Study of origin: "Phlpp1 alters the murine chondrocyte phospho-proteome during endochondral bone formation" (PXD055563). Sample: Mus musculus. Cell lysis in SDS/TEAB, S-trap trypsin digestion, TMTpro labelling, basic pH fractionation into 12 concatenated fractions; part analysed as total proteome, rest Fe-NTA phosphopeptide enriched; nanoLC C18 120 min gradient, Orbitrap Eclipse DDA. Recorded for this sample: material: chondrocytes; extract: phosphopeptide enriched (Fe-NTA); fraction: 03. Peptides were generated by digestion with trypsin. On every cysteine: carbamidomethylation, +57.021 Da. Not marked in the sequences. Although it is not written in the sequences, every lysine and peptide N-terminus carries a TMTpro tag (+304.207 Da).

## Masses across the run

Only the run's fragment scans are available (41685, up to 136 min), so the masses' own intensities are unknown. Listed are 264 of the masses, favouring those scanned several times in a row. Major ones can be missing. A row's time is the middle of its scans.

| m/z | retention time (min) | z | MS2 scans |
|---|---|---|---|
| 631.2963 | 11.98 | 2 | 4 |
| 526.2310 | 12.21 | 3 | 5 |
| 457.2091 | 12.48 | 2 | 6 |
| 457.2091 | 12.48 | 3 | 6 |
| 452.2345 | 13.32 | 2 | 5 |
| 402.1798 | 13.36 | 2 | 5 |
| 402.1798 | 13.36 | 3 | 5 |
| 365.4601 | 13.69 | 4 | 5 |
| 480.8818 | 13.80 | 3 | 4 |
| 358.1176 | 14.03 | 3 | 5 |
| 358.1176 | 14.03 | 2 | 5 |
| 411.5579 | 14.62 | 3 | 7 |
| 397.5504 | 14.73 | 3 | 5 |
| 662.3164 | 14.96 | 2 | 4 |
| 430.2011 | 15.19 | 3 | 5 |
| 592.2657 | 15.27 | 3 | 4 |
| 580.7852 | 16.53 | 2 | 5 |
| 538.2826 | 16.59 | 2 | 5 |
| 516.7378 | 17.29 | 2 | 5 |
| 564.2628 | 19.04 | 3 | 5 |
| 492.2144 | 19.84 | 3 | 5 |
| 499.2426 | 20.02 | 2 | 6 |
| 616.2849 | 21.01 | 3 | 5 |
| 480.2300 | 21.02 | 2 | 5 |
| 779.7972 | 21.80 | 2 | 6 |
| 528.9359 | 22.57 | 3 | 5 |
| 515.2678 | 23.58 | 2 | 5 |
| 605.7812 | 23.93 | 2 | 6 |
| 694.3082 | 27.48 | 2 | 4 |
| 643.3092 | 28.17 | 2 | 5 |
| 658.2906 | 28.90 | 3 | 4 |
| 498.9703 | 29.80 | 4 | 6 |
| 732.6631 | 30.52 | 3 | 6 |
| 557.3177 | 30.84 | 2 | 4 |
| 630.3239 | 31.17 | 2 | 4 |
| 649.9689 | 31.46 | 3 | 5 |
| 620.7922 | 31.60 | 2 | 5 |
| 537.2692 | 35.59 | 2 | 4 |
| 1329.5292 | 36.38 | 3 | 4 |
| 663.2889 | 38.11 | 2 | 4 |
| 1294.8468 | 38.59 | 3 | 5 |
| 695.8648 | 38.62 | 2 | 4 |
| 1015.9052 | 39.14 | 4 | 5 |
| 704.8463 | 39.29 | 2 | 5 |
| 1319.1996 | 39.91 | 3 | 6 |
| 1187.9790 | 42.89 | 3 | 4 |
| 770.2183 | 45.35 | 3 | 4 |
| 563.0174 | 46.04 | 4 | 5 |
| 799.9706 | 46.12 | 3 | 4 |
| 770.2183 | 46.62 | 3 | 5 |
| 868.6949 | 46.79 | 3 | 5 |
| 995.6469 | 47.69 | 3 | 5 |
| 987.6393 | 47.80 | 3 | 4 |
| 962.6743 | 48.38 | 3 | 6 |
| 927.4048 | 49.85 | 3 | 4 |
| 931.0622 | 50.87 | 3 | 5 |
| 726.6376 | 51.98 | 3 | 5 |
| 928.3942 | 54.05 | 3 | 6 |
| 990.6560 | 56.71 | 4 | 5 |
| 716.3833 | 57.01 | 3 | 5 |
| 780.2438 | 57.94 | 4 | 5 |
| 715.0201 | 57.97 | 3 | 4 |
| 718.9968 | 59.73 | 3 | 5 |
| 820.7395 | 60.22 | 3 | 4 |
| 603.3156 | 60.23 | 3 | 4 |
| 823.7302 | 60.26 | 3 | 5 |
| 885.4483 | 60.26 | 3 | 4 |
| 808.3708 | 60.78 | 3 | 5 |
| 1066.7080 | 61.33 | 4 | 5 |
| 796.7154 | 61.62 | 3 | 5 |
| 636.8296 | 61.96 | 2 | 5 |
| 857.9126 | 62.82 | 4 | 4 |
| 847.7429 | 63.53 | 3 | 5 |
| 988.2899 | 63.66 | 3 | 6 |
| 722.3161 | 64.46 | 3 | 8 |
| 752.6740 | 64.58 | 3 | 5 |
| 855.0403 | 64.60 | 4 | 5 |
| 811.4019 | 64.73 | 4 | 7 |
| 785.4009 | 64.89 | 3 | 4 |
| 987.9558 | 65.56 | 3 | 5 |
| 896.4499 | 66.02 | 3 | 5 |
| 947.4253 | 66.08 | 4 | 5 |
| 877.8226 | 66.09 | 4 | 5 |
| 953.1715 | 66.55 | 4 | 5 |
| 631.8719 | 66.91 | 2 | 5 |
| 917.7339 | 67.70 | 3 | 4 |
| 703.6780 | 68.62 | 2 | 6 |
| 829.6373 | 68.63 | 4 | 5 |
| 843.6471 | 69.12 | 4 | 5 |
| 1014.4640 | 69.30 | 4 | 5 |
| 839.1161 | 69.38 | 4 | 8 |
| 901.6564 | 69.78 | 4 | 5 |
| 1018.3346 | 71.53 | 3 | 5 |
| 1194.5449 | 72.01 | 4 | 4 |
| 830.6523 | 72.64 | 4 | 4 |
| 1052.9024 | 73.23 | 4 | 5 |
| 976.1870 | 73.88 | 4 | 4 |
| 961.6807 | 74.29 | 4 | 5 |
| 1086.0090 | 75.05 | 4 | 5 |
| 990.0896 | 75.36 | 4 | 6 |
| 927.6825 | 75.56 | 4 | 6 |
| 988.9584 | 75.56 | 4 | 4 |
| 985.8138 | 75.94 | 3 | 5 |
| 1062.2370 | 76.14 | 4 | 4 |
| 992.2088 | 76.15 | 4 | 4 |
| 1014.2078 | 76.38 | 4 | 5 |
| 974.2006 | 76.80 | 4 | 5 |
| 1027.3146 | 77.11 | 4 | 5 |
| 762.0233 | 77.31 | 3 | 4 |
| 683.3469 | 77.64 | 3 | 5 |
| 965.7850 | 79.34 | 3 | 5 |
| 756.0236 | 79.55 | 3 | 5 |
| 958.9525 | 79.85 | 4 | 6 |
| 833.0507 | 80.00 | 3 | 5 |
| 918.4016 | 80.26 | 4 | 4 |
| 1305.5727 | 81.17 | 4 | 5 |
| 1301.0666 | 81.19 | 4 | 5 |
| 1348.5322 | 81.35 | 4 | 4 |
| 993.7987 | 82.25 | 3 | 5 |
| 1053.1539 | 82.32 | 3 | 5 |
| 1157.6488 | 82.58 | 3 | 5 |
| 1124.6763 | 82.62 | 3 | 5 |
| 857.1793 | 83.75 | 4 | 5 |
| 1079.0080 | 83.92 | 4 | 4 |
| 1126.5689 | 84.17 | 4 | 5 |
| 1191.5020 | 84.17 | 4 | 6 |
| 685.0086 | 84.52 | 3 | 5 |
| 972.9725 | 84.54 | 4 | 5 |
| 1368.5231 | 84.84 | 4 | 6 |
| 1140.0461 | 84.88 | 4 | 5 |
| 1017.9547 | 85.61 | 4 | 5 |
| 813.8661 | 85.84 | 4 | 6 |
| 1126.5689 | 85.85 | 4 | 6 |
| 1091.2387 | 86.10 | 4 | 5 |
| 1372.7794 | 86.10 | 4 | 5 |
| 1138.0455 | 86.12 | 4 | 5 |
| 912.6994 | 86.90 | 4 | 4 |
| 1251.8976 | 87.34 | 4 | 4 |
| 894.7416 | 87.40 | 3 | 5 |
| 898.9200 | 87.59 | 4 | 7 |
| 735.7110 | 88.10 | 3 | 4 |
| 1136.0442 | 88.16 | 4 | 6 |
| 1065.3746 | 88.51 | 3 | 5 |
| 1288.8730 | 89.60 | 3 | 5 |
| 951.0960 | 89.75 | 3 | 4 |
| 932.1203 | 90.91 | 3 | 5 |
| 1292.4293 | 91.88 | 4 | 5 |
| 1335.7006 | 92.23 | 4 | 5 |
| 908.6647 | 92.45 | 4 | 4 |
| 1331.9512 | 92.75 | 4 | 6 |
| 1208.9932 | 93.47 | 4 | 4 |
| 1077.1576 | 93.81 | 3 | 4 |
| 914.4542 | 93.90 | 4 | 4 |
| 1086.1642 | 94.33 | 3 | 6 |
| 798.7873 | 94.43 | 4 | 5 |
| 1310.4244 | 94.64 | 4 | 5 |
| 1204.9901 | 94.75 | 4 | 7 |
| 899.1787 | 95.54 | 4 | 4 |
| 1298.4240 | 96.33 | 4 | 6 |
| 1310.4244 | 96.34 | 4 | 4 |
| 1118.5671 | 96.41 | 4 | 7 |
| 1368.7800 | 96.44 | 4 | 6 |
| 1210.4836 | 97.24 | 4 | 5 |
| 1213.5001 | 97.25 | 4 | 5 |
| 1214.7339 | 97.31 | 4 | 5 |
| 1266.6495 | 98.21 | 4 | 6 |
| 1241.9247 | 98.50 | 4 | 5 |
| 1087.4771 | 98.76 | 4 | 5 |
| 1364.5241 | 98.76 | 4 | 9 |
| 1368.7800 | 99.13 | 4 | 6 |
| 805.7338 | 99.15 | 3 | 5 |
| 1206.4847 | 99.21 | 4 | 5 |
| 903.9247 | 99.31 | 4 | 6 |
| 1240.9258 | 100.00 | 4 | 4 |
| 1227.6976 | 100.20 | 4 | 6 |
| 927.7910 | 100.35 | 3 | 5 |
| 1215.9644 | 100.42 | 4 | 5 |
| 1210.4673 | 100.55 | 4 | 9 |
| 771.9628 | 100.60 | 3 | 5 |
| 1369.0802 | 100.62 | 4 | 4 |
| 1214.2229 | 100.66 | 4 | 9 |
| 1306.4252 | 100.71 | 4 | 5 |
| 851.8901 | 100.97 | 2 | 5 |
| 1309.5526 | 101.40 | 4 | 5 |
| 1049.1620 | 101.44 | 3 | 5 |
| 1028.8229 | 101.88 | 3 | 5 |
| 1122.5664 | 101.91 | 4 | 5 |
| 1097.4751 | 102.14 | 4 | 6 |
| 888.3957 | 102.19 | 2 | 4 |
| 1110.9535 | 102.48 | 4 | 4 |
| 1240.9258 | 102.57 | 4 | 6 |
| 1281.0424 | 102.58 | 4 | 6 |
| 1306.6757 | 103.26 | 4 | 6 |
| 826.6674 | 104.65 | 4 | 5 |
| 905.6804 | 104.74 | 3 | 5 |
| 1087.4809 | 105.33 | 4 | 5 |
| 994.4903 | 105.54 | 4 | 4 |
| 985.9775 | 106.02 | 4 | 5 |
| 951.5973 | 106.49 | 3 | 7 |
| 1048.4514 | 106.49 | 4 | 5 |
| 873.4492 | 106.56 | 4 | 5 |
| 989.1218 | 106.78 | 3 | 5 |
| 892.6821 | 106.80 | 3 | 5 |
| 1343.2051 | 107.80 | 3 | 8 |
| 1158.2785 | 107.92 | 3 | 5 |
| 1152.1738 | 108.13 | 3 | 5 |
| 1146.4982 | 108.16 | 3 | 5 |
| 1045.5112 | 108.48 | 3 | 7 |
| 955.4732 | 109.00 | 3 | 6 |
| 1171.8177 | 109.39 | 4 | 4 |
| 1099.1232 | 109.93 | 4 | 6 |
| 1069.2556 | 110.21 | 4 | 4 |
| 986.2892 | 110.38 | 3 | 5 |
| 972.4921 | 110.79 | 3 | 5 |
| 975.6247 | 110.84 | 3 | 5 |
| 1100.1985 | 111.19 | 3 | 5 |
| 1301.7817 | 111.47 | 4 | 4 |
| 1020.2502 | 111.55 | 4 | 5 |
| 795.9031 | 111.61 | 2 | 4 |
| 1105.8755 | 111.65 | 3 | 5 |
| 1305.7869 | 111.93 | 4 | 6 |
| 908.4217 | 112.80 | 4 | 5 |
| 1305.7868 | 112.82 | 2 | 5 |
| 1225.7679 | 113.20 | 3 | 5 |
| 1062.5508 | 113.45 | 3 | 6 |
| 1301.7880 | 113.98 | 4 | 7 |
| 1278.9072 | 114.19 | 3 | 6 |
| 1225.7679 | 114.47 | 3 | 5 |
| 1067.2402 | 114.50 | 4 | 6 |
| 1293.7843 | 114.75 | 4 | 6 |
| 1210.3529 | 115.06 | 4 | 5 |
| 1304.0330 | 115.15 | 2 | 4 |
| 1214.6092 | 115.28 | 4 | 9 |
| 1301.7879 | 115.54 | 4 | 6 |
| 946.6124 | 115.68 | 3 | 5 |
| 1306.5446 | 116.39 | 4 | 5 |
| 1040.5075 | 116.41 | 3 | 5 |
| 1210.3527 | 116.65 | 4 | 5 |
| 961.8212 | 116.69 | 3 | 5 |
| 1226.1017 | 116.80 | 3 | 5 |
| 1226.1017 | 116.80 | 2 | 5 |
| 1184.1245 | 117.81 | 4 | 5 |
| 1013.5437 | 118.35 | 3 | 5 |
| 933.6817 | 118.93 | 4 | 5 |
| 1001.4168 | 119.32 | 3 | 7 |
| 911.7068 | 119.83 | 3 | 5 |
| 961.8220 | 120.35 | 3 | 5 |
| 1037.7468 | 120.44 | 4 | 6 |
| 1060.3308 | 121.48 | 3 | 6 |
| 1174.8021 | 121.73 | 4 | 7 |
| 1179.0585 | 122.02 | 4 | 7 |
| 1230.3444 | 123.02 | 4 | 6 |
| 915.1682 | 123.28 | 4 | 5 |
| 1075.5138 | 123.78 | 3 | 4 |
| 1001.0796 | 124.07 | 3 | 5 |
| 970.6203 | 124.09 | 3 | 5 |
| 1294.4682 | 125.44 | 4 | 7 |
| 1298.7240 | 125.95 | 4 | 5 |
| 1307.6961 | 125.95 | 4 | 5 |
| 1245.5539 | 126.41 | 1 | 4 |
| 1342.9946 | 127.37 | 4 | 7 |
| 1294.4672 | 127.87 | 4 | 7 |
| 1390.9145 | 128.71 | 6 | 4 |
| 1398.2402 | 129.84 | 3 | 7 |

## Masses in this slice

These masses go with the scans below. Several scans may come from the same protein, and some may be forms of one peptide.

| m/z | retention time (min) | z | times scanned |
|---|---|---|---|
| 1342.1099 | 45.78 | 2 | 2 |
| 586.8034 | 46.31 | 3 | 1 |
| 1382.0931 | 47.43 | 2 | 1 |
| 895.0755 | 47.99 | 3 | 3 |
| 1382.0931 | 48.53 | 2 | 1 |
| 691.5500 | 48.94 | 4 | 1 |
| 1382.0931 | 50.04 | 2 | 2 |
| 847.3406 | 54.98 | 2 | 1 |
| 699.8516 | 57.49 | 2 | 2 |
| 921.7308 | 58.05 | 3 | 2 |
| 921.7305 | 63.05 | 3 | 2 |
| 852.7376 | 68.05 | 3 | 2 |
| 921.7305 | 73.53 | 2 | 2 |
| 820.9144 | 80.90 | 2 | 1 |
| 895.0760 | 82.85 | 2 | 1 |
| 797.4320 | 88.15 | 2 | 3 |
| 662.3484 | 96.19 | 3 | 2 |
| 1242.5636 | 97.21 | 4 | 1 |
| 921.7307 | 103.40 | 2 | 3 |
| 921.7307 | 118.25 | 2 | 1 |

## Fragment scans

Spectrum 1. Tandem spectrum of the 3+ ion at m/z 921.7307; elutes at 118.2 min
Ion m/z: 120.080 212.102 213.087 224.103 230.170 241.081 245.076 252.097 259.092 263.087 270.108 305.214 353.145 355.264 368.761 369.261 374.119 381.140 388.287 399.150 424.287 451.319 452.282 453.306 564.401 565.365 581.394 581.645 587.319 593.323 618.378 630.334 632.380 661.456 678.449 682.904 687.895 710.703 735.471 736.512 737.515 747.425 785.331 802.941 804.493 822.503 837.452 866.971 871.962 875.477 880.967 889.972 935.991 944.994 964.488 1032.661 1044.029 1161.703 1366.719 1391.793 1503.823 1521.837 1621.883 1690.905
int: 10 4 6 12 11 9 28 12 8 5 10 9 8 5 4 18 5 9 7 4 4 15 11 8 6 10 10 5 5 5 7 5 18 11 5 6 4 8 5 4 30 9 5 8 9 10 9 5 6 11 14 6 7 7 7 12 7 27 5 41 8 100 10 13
Fragment annotation:
ion	m/z
y2 +ED	263.087
b1 +K	737.515
b1++	369.261
b3++ +PA	453.306
b6++ +QET	632.380
b8 +EE	1521.837
y2-H2O	245.076
y3-H2O	374.119
b7-H2O++	687.895
b8-H2O	1503.823
b9-H3PO4++	802.941
b11-H3PO4++	889.972
intact tag	305.214
Proposed peptides: {"KPAQETEET[Phospho]SSQES[Phospho]AEED": 0.35, "KPAQETEETS[Phospho]SQES[Phospho]AEED": 0.25, "KPAQETEETSS[Phospho]QES[Phospho]AEED": 0.10, "KPAQET[Phospho]EETSSQES[Phospho]AEED": 0.10}
Too few site-determining ions to place the modification firmly.
From: High mobility group protein HMGI-C (Hmga2, P52927), if the peptide is right

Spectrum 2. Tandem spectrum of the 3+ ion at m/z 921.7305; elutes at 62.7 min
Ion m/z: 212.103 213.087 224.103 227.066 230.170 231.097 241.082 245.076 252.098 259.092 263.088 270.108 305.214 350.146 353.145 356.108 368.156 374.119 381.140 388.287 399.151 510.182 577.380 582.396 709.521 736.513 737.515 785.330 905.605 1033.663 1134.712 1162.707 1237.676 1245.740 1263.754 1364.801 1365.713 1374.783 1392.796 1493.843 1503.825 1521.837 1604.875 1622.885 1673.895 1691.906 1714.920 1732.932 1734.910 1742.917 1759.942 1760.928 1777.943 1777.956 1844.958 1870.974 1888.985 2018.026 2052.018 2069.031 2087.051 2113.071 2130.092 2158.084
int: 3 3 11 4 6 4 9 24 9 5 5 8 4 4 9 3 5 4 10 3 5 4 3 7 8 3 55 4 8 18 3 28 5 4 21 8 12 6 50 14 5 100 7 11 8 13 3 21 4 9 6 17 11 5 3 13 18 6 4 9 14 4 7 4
Fragment annotation:
ion	m/z
y2 +ED	263.088
b1 +K	737.515
b3 +PA	905.605
b4 +Q	1033.663
b5 +E	1162.707
b6 +T	1263.754
b7 +E	1392.796
b8 +E	1521.837
b9 +T	1622.885
y2-H2O	245.076
y3-H2O	374.119
b6-H2O	1245.740
b7-H2O	1374.783
b8-H2O	1503.825
b9-H2O	1604.875
b10-H3PO4	1691.906
a1	709.521
a5	1134.712
a7	1364.801
a8	1493.843
ET-H2O internal	213.087
ET internal	231.097
EE-H2O internal	241.082
EE internal	259.092
intact tag	305.214
Proposed peptides: {"KPAQETEETS[Phospho]SQES[Phospho]AEED": 0.45, "KPAQETEETS[Phospho]S[Phospho]QESAEED": 0.35, "KPAQETEETSS[Phospho]QES[Phospho]AEED": 0.15}
Too few site-determining ions to place the modification firmly.
From: High mobility group protein HMGI-C (Hmga2, P52927)

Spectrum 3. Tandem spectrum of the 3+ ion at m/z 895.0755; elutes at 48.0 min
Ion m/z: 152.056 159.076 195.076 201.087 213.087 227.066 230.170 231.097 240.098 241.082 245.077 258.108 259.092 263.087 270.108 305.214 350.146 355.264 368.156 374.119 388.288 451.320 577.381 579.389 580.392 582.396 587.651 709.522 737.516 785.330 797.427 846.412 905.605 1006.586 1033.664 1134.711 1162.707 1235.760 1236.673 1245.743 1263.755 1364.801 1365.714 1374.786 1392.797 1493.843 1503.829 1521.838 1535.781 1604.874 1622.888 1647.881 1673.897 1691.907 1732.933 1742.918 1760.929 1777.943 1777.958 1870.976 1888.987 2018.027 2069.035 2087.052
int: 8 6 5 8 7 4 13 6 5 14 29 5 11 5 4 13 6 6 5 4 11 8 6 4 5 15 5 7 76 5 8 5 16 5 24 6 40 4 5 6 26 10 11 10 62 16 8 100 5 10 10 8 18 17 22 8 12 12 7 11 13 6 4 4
Fragment annotation:
ion	m/z
y2 +ED	263.087
b1 +K	737.516
b3 +PA	905.605
b4 +Q	1033.664
b5 +E	1162.707
b6 +T	1263.755
b7 +E	1392.797
b8 +E	1521.838
b9 +T	1622.888
y2-H2O	245.077
y3-H2O	374.119
b6-H2O	1245.743
b7-H2O	1374.786
b8-H2O	1503.829
b9-H2O	1604.874
b10-H3PO4	1691.907
a1	709.522
a5	1134.711
a6	1235.760
a7	1364.801
a8	1493.843
SA internal	159.076
AE internal	201.087
ET-H2O internal	213.087
ET internal	231.097
QE-H2O internal	240.098
EE-H2O internal	241.082
QE internal	258.108
EE internal	259.092
intact tag	305.214
Proposed peptides: {"KPAQETEETS[Phospho]SQESAEED": 0.55, "KPAQETEETSS[Phospho]QESAEED": 0.20, "KPAQETEETSSQES[Phospho]AEED": 0.20}
Too few site-determining ions to place the modification firmly.
From: High mobility group protein HMGI-C (Hmga2, P52927)

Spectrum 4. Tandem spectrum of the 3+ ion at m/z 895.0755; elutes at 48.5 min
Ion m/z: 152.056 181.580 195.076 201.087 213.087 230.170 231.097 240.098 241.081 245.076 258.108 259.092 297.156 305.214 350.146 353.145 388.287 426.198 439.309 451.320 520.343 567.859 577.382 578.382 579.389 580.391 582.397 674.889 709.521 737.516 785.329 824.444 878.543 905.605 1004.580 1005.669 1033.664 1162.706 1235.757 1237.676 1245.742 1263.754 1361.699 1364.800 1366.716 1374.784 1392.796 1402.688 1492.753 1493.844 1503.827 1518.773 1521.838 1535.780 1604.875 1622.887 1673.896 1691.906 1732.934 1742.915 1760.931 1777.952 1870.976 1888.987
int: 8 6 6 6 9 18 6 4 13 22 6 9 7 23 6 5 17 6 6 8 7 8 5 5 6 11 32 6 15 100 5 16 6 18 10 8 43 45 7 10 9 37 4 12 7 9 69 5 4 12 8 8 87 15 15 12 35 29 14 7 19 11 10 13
Fragment annotation:
ion	m/z
b1 +K	737.516
b3 +PA	905.605
b4 +Q	1033.664
b5 +E	1162.706
b6 +T	1263.754
b7 +E	1392.796
b8 +E	1521.838
b9 +T	1622.887
y2-H2O	245.076
b6-H2O	1245.742
b7-H2O	1374.784
b8-H2O	1503.827
b9-H2O	1604.875
b10-H3PO4	1691.906
a1	709.521
a4	1005.669
a6	1235.757
a7	1364.800
a8	1493.844
AE internal	201.087
ET-H2O internal	213.087
ET internal	231.097
QE-H2O internal	240.098
EE-H2O internal	241.081
QE internal	258.108
EE internal	259.092
PAQ internal	297.156
PAQE internal	426.198
intact tag	305.214
Proposed peptides: {"KPAQETEETS[Phospho]SQESAEED": 0.45, "KPAQETEETSSQES[Phospho]AEED": 0.30, "KPAQETEETSS[Phospho]QESAEED": 0.20}
Too few site-determining ions to place the modification firmly.
From: High mobility group protein HMGI-C (Hmga2, P52927)

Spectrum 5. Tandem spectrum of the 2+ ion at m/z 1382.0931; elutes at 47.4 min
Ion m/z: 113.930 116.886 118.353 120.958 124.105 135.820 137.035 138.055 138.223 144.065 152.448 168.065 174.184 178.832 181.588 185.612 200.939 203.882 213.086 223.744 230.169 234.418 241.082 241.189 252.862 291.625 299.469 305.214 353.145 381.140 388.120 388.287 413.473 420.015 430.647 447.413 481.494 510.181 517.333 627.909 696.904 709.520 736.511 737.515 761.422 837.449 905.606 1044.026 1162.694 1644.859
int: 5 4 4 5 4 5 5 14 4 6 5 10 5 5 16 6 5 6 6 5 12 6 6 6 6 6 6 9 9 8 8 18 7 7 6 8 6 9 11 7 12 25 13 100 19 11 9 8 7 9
Fragment annotation:
ion	m/z
b1 +K	737.515
b3 +PA	905.606
b5 +QE	1162.694
a1	709.520
intact tag	305.214
Proposed peptides: {"KPAQETEETSS[Phospho]QES[Phospho]AEED": 0.15, "KPAQETEETS[Phospho]SQES[Phospho]AEED": 0.15, "KPAQETEETS[Phospho]S[Phospho]QESAEED": 0.10, "KPAQETEET[Phospho]SSQES[Phospho]AEED": 0.05}
Too few site-determining ions to place the modification firmly.
From: High mobility group protein HMGI-C (Hmga2, P52927), if the peptide is right

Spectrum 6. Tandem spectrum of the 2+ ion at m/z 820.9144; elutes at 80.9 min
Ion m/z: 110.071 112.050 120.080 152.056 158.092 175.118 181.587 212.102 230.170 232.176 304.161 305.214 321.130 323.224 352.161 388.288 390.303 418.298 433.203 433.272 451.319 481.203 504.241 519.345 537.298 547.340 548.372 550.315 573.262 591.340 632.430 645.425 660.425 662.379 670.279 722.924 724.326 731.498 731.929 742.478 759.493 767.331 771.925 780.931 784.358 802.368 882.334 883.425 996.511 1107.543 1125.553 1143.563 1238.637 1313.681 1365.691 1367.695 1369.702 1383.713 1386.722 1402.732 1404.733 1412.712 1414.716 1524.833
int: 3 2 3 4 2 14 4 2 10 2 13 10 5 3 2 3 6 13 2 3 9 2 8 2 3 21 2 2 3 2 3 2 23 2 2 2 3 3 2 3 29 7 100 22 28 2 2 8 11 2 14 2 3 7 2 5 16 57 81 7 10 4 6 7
Fragment annotation:
ion	m/z
y1 +R	175.118
y2 +E	304.161
y3 +E	433.203
y4 +A	504.241
y7 +PNS[Phospho]	882.334
b1 +L	418.298
b2 +E	547.340
b3 +I	660.425
b4 +V	759.493
y1-NH3	158.092
y5-H3PO4	573.262
y7-H3PO4	784.358
y8-H3PO4	883.425
y9-H3PO4	996.511
y10-H3PO4	1125.553
a1	390.303
a2	519.345
a3	632.430
a4	731.498
prec-H3PO4++	771.925
PN internal	212.102
intact tag	305.214
Proposed peptides: {"LEIVPNS[Phospho]AEER": 0.99}
From: Alpha-S1-casein (CSN1S1, P02662, Bos taurus), a common contaminant

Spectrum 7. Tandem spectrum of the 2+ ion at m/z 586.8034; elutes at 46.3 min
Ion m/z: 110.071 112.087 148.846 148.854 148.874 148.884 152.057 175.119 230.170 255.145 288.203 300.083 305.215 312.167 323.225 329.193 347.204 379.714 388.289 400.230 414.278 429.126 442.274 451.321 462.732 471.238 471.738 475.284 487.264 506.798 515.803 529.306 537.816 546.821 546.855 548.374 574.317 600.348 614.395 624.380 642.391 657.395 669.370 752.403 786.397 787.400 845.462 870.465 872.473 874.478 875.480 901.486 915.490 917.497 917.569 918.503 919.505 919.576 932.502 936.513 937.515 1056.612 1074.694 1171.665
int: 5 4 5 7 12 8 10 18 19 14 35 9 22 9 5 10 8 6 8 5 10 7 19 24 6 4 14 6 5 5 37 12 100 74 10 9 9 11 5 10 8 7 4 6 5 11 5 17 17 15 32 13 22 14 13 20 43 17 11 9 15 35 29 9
Fragment annotation:
ion	m/z
y1 +R	175.119
y3 +GP	329.193
y4 +A	400.230
y5 +S	487.264
y6 +L	600.348
y2-NH3	255.145
y3-NH3	312.167
y7-H3PO4	669.370
b2-H3PO4	475.284
prec-H3PO4++	537.816
immonium R-NH3	112.087
intact tag	305.215
Proposed peptides: {"TS[Phospho]LSAGPR": 0.85, "T[Phospho]SLSAGPR": 0.15}
Too few site-determining ions to place the modification firmly.
From: Activating signal cointegrator 1 (Trip4, Q9QXN3)

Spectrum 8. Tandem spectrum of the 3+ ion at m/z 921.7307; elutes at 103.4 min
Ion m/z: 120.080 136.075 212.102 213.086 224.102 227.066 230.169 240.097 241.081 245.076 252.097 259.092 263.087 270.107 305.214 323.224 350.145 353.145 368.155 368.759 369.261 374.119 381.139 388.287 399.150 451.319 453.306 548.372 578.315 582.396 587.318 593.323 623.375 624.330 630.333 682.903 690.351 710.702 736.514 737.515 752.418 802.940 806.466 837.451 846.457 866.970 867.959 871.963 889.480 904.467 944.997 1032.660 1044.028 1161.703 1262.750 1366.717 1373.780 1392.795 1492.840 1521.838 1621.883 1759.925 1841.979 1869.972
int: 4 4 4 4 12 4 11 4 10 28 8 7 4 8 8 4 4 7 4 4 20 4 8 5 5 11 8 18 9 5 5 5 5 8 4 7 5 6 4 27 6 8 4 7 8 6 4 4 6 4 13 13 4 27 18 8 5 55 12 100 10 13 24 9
Fragment annotation:
ion	m/z
y2 +ED	263.087
b1 +K	737.515
b1++	369.261
b3++ +PA	453.306
y2-H2O	245.076
y3-H2O	374.119
b6-H3PO4++	623.375
b8-H3PO4++	752.418
b9-H3PO4++	802.940
b10-H3PO4++	846.457
intact tag	305.214
Proposed peptides: {"KPAQET[Phospho]EETSSQES[Phospho]AEED": 0.45, "KPAQET[Phospho]EETSS[Phospho]QESAEED": 0.25, "KPAQETEET[Phospho]SSQES[Phospho]AEED": 0.10, "KPAQETEET[Phospho]SS[Phospho]QESAEED": 0.05}
Too few site-determining ions to place the modification firmly.
From: High mobility group protein HMGI-C (Hmga2, P52927), if the peptide is right

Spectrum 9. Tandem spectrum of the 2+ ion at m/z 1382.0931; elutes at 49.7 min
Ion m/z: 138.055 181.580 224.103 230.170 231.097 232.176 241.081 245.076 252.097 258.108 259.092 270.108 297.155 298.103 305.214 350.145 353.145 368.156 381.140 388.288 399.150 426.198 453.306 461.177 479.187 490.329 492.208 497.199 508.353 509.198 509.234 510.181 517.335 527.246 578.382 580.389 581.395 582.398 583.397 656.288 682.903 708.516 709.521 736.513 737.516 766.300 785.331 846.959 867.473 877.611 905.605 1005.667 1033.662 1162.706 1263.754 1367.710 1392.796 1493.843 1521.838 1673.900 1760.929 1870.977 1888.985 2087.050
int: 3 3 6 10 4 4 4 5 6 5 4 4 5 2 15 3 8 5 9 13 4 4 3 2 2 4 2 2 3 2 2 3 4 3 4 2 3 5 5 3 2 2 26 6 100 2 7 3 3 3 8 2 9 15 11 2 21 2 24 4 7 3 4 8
Fragment annotation:
ion	m/z
b1 +K	737.516
b3 +PA	905.605
b4 +Q	1033.662
b5 +E	1162.706
b6 +T	1263.754
b7 +E	1392.796
b8 +E	1521.838
y2-H2O	245.076
a1	709.521
a3	877.611
a4	1005.667
a8	1493.843
ET internal	231.097
EE-H2O internal	241.081
QE internal	258.108
EE internal	259.092
PAQ internal	297.155
PAQE internal	426.198
PAQET internal	527.246
PAQETE internal	656.288
intact tag	305.214
Proposed peptides: {"KPAQETEETS[Phospho]SQES[Phospho]AEED": 0.25, "KPAQETEETSS[Phospho]QES[Phospho]AEED": 0.20, "KPAQETEETS[Phospho]S[Phospho]QESAEED": 0.20, "KPAQETEET[Phospho]SSQES[Phospho]AEED": 0.10}
Too few site-determining ions to place the modification firmly.
From: High mobility group protein HMGI-C (Hmga2, P52927), if the peptide is right

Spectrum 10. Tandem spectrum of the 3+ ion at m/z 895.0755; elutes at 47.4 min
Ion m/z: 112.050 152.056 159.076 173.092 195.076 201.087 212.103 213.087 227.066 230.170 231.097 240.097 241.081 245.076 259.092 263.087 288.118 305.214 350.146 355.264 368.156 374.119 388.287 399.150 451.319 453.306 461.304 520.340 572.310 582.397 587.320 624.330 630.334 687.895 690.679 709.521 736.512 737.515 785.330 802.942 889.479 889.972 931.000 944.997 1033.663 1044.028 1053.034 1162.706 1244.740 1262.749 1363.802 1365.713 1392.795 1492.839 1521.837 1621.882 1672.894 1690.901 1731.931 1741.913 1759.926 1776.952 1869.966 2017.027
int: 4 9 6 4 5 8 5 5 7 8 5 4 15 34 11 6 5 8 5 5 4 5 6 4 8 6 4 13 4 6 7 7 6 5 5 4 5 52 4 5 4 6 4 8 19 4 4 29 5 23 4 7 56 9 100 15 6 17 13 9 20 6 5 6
Fragment annotation:
ion	m/z
y2 +ED	263.087
b1 +K	737.515
b3++ +PA	453.306
b4 +Q	1033.663
b5 +E	1162.706
b7 +TE	1392.795
b8 +E	1521.837
y2-H2O	245.076
y3-H2O	374.119
b7-H2O++	687.895
b9-H3PO4++	802.942
b11-H3PO4++	889.972
a1	709.521
SA internal	159.076
AE-CO internal	173.092
AE internal	201.087
ET-H2O internal	213.087
ET internal	231.097
EE-H2O internal	241.081
EE internal	259.092
ESA internal	288.118
intact tag	305.214
Proposed peptides: {"KPAQETEET[Phospho]SSQESAEED": 0.50, "KPAQETEETS[Phospho]SQESAEED": 0.20, "KPAQETEETSS[Phospho]QESAEED": 0.15, "KPAQET[Phospho]EETSSQESAEED": 0.10}
Too few site-determining ions to place the modification firmly.
From: High mobility group protein HMGI-C (Hmga2, P52927)

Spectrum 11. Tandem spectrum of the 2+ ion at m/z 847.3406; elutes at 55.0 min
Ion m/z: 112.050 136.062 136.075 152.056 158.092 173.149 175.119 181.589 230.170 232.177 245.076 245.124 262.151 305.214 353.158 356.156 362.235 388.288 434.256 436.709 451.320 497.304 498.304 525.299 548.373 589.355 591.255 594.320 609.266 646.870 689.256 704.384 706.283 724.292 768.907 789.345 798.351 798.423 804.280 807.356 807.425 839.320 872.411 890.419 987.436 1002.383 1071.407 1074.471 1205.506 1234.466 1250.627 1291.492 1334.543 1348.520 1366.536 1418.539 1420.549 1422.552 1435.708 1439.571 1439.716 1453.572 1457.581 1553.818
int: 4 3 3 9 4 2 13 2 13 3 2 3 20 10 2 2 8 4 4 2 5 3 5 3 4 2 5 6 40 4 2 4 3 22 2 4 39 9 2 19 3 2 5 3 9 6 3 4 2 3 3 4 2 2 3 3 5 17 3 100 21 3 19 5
Fragment annotation:
ion	m/z
y1 +R	175.119
y2 +S	262.151
y5 +SME	609.266
y6 +D	724.292
y7 +D	839.320
y8 +Y	1002.383
b1 +G	362.235
b2 +Y	525.299
y1-NH3	158.092
y2-NH3	245.124
y5-H2O	591.255
y6-H2O	706.283
y9-H3PO4	1071.407
y10-H3PO4	1234.466
b3-H3PO4	594.320
b5-H3PO4	872.411
b6-H3PO4	987.436
b7-H3PO4	1074.471
b8-H3PO4	1205.506
b9-H3PO4	1334.543
a2	497.304
prec-H3PO4++	798.351
immonium Y	136.075
intact tag	305.214
Proposed peptides: {"GYS[Phospho]YDDSMESR": 0.99}
From: Pre-mRNA-splicing factor CWC22 homolog (Cwc22, Q8C5N3)

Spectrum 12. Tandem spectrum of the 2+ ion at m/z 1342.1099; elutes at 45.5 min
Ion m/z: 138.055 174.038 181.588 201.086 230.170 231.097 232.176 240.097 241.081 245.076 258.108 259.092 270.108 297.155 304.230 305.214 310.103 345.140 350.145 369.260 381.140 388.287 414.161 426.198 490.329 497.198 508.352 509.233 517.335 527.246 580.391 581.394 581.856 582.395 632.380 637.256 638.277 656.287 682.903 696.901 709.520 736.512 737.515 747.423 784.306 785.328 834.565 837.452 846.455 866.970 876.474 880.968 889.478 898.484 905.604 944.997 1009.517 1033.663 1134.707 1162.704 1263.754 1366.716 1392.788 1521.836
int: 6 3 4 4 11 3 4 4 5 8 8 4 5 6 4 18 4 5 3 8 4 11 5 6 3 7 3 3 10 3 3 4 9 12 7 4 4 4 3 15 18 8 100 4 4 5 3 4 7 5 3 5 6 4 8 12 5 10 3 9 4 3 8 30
Fragment annotation:
ion	m/z
b1 +K	737.515
b2 +P	834.565
b3 +A	905.604
b4 +Q	1033.663
b5 +E	1162.704
b6 +T	1263.754
b7 +E	1392.788
b8 +E	1521.836
y2-H2O	245.076
b10-H3PO4++	846.455
a1	709.520
a5	1134.707
AE internal	201.086
ET internal	231.097
QE-H2O internal	240.097
EE-H2O internal	241.081
QE internal	258.108
EE internal	259.092
PAQ internal	297.155
SQE internal	345.140
PAQE internal	426.198
PAQET internal	527.246
PAQETE internal	656.287
intact tag	305.214
Proposed peptides: {"KPAQETEETS[Phospho]SQESAEED": 0.55, "KPAQETEET[Phospho]SSQESAEED": 0.25, "KPAQETEETSSQES[Phospho]AEED": 0.10, "KPAQETEETSS[Phospho]QESAEED": 0.05}
Too few site-determining ions to place the modification firmly.
From: High mobility group protein HMGI-C (Hmga2, P52927)

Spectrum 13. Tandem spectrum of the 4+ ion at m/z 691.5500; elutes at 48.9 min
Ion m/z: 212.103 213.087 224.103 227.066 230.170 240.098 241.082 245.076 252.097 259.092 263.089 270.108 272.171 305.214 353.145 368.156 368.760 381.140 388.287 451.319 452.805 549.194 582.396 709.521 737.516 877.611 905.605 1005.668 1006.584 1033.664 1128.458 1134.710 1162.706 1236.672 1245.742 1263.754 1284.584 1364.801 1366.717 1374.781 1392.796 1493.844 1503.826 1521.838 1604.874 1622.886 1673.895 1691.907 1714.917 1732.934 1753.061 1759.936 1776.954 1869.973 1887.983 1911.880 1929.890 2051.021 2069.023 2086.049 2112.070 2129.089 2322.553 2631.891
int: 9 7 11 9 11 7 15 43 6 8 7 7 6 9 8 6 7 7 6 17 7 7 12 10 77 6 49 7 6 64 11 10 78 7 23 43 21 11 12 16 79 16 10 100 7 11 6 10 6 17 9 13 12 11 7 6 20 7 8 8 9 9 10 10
Fragment annotation:
ion	m/z
y2 +ED	263.089
b1 +K	737.516
b3 +PA	905.605
b4 +Q	1033.664
b5 +E	1162.706
b6 +T	1263.754
b7 +E	1392.796
b8 +E	1521.838
b9 +T	1622.886
y2-H2O	245.076
b6-H2O	1245.742
b7-H2O	1374.781
b8-H2O	1503.826
b9-H2O	1604.874
b10-H3PO4	1691.907
a1	709.521
a3	877.611
a4	1005.668
a5	1134.710
a7	1364.801
a8	1493.844
EE-H2O internal	241.082
EE internal	259.092
intact tag	305.214
Proposed peptides: {"KPAQETEETS[Phospho]S[Phospho]QESAEED": 0.35, "KPAQETEETS[Phospho]SQES[Phospho]AEED": 0.35, "KPAQETEETSS[Phospho]QES[Phospho]AEED": 0.25}
Too few site-determining ions to place the modification firmly.
From: High mobility group protein HMGI-C (Hmga2, P52927)

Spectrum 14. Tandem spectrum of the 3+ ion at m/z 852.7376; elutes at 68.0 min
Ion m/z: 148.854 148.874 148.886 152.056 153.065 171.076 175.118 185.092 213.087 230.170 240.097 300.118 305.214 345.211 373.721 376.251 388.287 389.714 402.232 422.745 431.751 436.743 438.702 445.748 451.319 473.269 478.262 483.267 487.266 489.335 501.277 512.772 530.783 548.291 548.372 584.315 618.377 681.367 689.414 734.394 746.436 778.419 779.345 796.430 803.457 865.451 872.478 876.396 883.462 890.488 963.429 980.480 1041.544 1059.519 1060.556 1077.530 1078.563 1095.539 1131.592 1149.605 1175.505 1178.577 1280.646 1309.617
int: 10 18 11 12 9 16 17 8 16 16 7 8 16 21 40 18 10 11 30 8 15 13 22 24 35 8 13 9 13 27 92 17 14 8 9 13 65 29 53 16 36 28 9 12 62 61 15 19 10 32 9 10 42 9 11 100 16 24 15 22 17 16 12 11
Fragment annotation:
ion	m/z
y1 +R	175.118
y4 +PTQ	501.277
y6 +PT[Phospho]	779.345
y7 +P	876.396
y7++	438.702
y8 +S	963.429
y10 +PD	1175.505
b1 +A	376.251
b2 +L	489.335
b3 +E	618.377
b4 +A	689.414
b5 +G	746.436
b6 +G	803.457
b7 +S	890.488
b9 +TS	1078.563
b10 +A	1149.605
b11 +M	1280.646
y4-H2O	483.267
y5-H3PO4	584.315
y6-H3PO4	681.367
y7-H3PO4	778.419
y7-H3PO4++	389.714
y8-H3PO4	865.451
y9-H3PO4	980.480
y10-H3PO4	1077.530
y11-H3PO4	1178.577
y12-H3PO4	1309.617
b7-H2O	872.478
b9-H2O	1060.556
b10-H2O	1131.592
SP internal	185.092
PD internal	213.087
PDS internal	300.118
intact tag	305.214
Proposed peptides: {"ALEAGGSTSAMTPDSPPT[Phospho]PTQR": 0.98}
From: Interferon gamma receptor 1 (Ifngr1, P15261)

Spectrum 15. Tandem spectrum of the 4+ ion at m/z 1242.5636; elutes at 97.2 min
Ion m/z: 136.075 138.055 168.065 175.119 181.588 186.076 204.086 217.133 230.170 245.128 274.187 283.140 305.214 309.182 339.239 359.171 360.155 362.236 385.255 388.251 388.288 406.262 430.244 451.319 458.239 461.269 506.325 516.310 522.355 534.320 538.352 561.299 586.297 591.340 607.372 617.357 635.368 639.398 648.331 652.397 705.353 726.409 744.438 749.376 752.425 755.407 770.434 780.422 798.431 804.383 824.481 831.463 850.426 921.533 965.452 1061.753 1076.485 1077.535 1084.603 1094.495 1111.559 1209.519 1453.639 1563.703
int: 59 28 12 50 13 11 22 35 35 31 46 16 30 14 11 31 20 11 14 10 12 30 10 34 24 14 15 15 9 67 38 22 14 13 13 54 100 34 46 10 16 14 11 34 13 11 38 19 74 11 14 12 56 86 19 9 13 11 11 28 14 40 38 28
Fragment annotation:
ion	m/z
y1 +K	451.319
y2 +S	538.352
y3 +T	639.398
y5 +GQ	824.481
y6 +P	921.533
y6++	461.269
y7 +Y	1084.603
y25++	1563.703
b5-H2O	831.463
PGQ internal	283.140
PFN internal	359.171
PFNV internal	458.239
PFNVQ internal	586.297
immonium Y	136.075
intact tag	305.214
Proposed peptides: {"VRSSDM[Oxidation]DQQDDMLSGMENSNVS[Phospho]ENDIPFNVQYPGQTSK": 0.15, "VRSSDMDQQDDMLS[Phospho]GM[Oxidation]ENSNVSENDIPFNVQYPGQTSK": 0.15, "VRSSDM[Oxidation]DQQDDMLSGMENS[Phospho]NVSENDIPFNVQYPGQTSK": 0.10, "VRSSDMDQQDDM[Oxidation]LS[Phospho]GMENSNVSENDIPFNVQYPGQTSK": 0.10}
Too few site-determining ions to place the modification firmly.
From: Nipped-B-like protein (Nipbl, Q6KCD5), if the peptide is right

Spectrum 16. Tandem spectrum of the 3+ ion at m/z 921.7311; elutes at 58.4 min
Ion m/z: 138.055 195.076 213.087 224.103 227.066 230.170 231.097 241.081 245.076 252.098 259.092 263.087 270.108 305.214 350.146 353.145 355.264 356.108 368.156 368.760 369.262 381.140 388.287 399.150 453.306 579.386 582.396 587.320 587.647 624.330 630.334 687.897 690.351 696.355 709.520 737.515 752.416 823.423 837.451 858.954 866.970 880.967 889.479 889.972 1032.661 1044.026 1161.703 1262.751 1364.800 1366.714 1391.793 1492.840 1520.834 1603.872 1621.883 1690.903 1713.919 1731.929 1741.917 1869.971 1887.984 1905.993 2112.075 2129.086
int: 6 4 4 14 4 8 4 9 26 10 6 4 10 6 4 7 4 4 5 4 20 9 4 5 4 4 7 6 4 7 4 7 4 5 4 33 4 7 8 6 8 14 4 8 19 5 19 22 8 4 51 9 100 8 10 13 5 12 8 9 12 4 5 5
Fragment annotation:
ion	m/z
y2 +ED	263.087
b1 +K	737.515
b1++	369.262
b3++ +PA	453.306
y2-H2O	245.076
b7-H3PO4++	687.897
b8-H3PO4++	752.416
b11-H3PO4++	889.972
a1	709.520
intact tag	305.214
Proposed peptides: {"KPAQET[Phospho]EETSSQES[Phospho]AEED": 0.75, "KPAQET[Phospho]EETSS[Phospho]QESAEED": 0.05}
Too few site-determining ions to place the modification firmly.
From: High mobility group protein HMGI-C (Hmga2, P52927), if the peptide is right

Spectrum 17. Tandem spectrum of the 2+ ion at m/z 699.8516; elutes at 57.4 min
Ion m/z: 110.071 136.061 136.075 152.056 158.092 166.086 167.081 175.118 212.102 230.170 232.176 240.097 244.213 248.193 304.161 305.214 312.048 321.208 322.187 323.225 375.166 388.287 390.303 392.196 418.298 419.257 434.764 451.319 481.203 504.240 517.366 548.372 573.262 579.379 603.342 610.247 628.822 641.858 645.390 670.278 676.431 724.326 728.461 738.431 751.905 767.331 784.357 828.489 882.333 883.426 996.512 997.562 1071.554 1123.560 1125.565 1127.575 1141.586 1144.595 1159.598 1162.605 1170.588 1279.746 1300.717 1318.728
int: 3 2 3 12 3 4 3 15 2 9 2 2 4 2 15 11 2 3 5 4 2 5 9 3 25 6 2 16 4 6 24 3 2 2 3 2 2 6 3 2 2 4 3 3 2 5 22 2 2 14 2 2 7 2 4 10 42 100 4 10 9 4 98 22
Against scan 6, this peptide measures about 242.13 Da lighter. Shared peaks include that scan's b1, y1, y2, y4 and y7. Moved by the same mass: scan 6's b4 to 517.366 (b2 here).
Fragment annotation:
ion	m/z
y1 +R	175.118
y2 +E	304.161
y4 +AE	504.240
y7 +PNS[Phospho]	882.333
b1 +I	418.298
b2 +V	517.366
b4 +PN	728.461
y1-NH3	158.092
y5-H3PO4	573.262
y7-H3PO4	784.357
y8-H3PO4	883.426
b7-H3PO4	997.562
a1	390.303
intact tag	305.214
Proposed peptides: {"IVPNS[Phospho]AEER": 0.99}
From: Alpha-S1-casein (CSN1S1, P02662, Bos taurus), a common contaminant

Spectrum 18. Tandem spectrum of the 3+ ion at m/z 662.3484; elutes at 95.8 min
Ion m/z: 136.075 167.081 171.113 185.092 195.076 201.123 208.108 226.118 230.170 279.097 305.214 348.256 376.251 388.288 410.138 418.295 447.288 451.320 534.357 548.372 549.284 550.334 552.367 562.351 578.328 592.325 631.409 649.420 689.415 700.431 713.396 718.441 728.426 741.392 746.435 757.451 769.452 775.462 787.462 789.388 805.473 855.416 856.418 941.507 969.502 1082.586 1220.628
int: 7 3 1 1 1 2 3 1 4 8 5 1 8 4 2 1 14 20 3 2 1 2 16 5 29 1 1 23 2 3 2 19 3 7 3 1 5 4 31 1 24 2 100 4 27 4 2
Fragment annotation:
ion	m/z
y1 +K	451.320
y2 +T	552.367
y3 +P	649.420
b1 +A	376.251
b2 +A	447.288
b3 +M	578.328
b4 +Y	741.392
b5 +D	856.418
b6 +I	969.502
b7 +I	1082.586
y2-H2O	534.357
y3-H2O	631.409
y4-H3PO4	718.441
y5-H3PO4	805.473
a1	348.256
a3	550.334
a4	713.396
a6	941.507
IS internal	201.123
YD internal	279.097
MYD internal	410.138
immonium Y	136.075
intact tag	305.214
Proposed peptides: {"AAMYDIISS[Phospho]PTK": 0.95}
From: Nipped-B-like protein (Nipbl, Q6KCD5)

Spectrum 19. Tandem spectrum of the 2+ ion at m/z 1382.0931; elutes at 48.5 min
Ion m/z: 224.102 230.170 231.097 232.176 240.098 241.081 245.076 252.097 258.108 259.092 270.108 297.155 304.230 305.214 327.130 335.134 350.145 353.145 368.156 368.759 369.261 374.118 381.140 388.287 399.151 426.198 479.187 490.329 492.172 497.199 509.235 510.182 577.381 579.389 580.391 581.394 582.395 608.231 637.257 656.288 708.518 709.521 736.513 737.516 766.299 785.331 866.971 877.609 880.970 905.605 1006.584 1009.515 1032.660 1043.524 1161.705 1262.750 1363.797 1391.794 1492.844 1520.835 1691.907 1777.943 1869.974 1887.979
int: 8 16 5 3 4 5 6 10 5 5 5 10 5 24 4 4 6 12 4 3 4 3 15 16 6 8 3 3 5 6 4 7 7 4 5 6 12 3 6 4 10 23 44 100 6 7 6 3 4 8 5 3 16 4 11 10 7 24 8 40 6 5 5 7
Fragment annotation:
ion	m/z
b1 +K	737.516
b3 +PA	905.605
y2-H2O	245.076
y3-H2O	374.118
b10-H3PO4	1691.907
a1	709.521
a3	877.609
PAQ internal	297.155
PAQE internal	426.198
PAQETE internal	656.288
intact tag	305.214
Proposed peptides: {"KPAQETEETS[Phospho]SQES[Phospho]AEED": 0.15, "KPAQETEETS[Phospho]S[Phospho]QESAEED": 0.10, "KPAQETEET[Phospho]SSQES[Phospho]AEED": 0.10, "KPAQETEET[Phospho]SS[Phospho]QESAEED": 0.05}
Too few site-determining ions to place the modification firmly.
From: High mobility group protein HMGI-C (Hmga2, P52927), if the peptide is right

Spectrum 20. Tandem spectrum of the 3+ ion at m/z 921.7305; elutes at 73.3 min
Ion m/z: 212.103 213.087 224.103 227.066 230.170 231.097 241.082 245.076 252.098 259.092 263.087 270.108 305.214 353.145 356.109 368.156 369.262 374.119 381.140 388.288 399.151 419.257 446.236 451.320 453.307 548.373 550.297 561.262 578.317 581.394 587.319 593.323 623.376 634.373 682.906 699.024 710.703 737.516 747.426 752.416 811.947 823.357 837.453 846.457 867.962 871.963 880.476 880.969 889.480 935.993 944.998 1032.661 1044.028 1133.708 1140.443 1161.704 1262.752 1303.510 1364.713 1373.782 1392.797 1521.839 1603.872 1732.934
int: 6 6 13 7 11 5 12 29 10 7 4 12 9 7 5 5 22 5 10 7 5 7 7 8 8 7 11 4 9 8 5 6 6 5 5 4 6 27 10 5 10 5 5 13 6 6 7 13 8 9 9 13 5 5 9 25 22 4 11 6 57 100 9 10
Fragment annotation:
ion	m/z
y2 +ED	263.087
b1 +K	737.516
b1++	369.262
b3++ +PA	453.307
b7	1392.797
b8 +E	1521.839
b9++ +T	811.947
y2-H2O	245.076
y3-H2O	374.119
b6-H2O++	623.376
b8-H2O++	752.416
b10-H3PO4++	846.457
ET-H2O internal	213.087
ET internal	231.097
EE-H2O internal	241.082
EE internal	259.092
intact tag	305.214
Proposed peptides: {"KPAQETEETS[Phospho]SQES[Phospho]AEED": 0.50, "KPAQETEETS[Phospho]S[Phospho]QESAEED": 0.30}
Too few site-determining ions to place the modification firmly.
From: High mobility group protein HMGI-C (Hmga2, P52927), if the peptide is right

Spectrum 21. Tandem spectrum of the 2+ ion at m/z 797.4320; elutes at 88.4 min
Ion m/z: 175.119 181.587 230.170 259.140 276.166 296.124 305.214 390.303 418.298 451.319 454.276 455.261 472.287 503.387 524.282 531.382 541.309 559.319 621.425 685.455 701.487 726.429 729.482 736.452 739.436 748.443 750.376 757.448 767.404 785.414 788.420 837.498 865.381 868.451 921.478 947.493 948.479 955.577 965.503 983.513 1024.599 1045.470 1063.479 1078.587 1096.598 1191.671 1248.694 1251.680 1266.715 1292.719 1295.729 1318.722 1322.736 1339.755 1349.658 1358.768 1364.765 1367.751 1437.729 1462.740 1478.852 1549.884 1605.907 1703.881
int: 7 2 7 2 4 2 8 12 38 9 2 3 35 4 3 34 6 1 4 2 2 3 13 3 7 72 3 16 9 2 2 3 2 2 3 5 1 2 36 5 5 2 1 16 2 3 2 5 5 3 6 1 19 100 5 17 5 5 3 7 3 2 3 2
Fragment annotation:
ion	m/z
y1 +R	175.119
y2 +T	276.166
y4 +PV	472.287
y7 +PES[Phospho]	865.381
y9 +PT	1063.479
b1 +L	418.298
b2 +L	531.382
b4 +PT	729.482
b6 +PE	955.577
y2-NH3	259.140
y4-H2O	454.276
y4-NH3	455.261
y5-H3PO4	541.309
y7-H3PO4	767.404
y8-H3PO4	868.451
y9-H3PO4	965.503
y9-H2O	1045.470
y10-H3PO4	1078.587
b7-H3PO4	1024.599
a1	390.303
a2	503.387
a4	701.487
prec-H3PO4++	748.443
prec-H2O++	788.420
intact tag	305.214
Proposed peptides: {"LLPTPES[Phospho]PVTR": 0.99}
From: 26S proteasome regulatory subunit 6A (Psmc3, O88685)

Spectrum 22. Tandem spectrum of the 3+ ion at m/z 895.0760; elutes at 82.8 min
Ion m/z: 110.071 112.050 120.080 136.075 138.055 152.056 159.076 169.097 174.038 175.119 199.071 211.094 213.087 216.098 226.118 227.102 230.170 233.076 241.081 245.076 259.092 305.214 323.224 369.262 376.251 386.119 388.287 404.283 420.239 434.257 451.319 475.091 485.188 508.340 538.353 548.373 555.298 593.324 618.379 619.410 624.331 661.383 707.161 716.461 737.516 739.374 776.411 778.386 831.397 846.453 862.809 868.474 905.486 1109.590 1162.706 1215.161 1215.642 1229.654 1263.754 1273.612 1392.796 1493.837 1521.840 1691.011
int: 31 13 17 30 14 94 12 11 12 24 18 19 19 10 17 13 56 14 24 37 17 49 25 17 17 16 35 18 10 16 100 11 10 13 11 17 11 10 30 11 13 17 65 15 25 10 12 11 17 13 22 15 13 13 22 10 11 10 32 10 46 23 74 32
Fragment annotation:
ion	m/z
b1 +K	737.516
b1++	369.262
b5	1162.706
b6 +T	1263.754
b7 +E	1392.796
b8 +E	1521.840
y2-H2O	245.076
b10-H3PO4++	846.453
a8	1493.837
intact tag	305.214
Proposed peptides: {"KPAQETEETS[Phospho]SQESAEED": 0.45, "KPAQETEETSSQES[Phospho]AEED": 0.20, "KPAQETEET[Phospho]SSQESAEED": 0.10, "KPAQETEETSS[Phospho]QESAEED": 0.10}
Too few site-determining ions to place the modification firmly.
From: High mobility group protein HMGI-C (Hmga2, P52927)

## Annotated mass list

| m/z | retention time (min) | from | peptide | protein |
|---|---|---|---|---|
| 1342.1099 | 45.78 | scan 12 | KPAQETEETS[Phospho]SQESAEED (site uncertain) | Hmga2 |
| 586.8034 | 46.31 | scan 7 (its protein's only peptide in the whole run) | TS[Phospho]LSAGPR (site uncertain) | Trip4 (rests on one peptide) |
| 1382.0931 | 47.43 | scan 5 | KPAQETEETSS[Phospho]QES[Phospho]AEED (only a guess) | Hmga2, if the peptide is right |
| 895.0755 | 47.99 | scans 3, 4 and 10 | KPAQETEETS[Phospho]SQESAEED (site uncertain) | Hmga2 |
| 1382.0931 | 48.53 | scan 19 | KPAQETEETS[Phospho]SQES[Phospho]AEED (only a guess) | Hmga2, if the peptide is right |
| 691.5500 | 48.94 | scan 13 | KPAQETEETS[Phospho]S[Phospho]QESAEED (site uncertain) | Hmga2 |
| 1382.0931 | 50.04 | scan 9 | KPAQETEETS[Phospho]SQES[Phospho]AEED (only a guess) | Hmga2, if the peptide is right |
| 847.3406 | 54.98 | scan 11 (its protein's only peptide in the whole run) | GYS[Phospho]YDDSMESR | Cwc22 (rests on one peptide) |
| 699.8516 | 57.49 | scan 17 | IVPNS[Phospho]AEER | CSN1S1 of Bos taurus, a contaminant |
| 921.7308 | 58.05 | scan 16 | KPAQET[Phospho]EETSSQES[Phospho]AEED (uncertain) | Hmga2, if the peptide is right |
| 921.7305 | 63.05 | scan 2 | KPAQETEETS[Phospho]SQES[Phospho]AEED (site uncertain) | Hmga2 |
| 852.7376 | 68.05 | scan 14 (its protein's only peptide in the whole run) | ALEAGGSTSAMTPDSPPT[Phospho]PTQR | Ifngr1 (rests on one peptide) |
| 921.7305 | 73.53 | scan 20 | KPAQETEETS[Phospho]SQES[Phospho]AEED (uncertain) | Hmga2, if the peptide is right |
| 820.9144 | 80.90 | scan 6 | LEIVPNS[Phospho]AEER | CSN1S1 of Bos taurus, a contaminant |
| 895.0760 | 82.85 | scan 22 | KPAQETEETS[Phospho]SQESAEED (site uncertain) | Hmga2 |
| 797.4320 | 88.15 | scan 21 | LLPTPES[Phospho]PVTR | Psmc3 |
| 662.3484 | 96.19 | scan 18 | AAMYDIISS[Phospho]PTK | Nipbl |
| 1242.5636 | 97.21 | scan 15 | VRSSDM[Oxidation]DQQDDMLSGMENSNVS[Phospho]ENDIPFNVQYPGQTSK (only a guess) | Nipbl, if the peptide is right |
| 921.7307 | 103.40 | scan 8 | KPAQET[Phospho]EETSSQES[Phospho]AEED (only a guess) | Hmga2, if the peptide is right |
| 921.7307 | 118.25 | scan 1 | KPAQETEET[Phospho]SSQES[Phospho]AEED (only a guess) | Hmga2, if the peptide is right |

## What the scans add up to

- Scans 6 and 17: 2 peptides of Alpha-S1-casein (CSN1S1, P02662, Bos taurus), a common contaminant. These scans cover residues 124-134 of its 214 residues.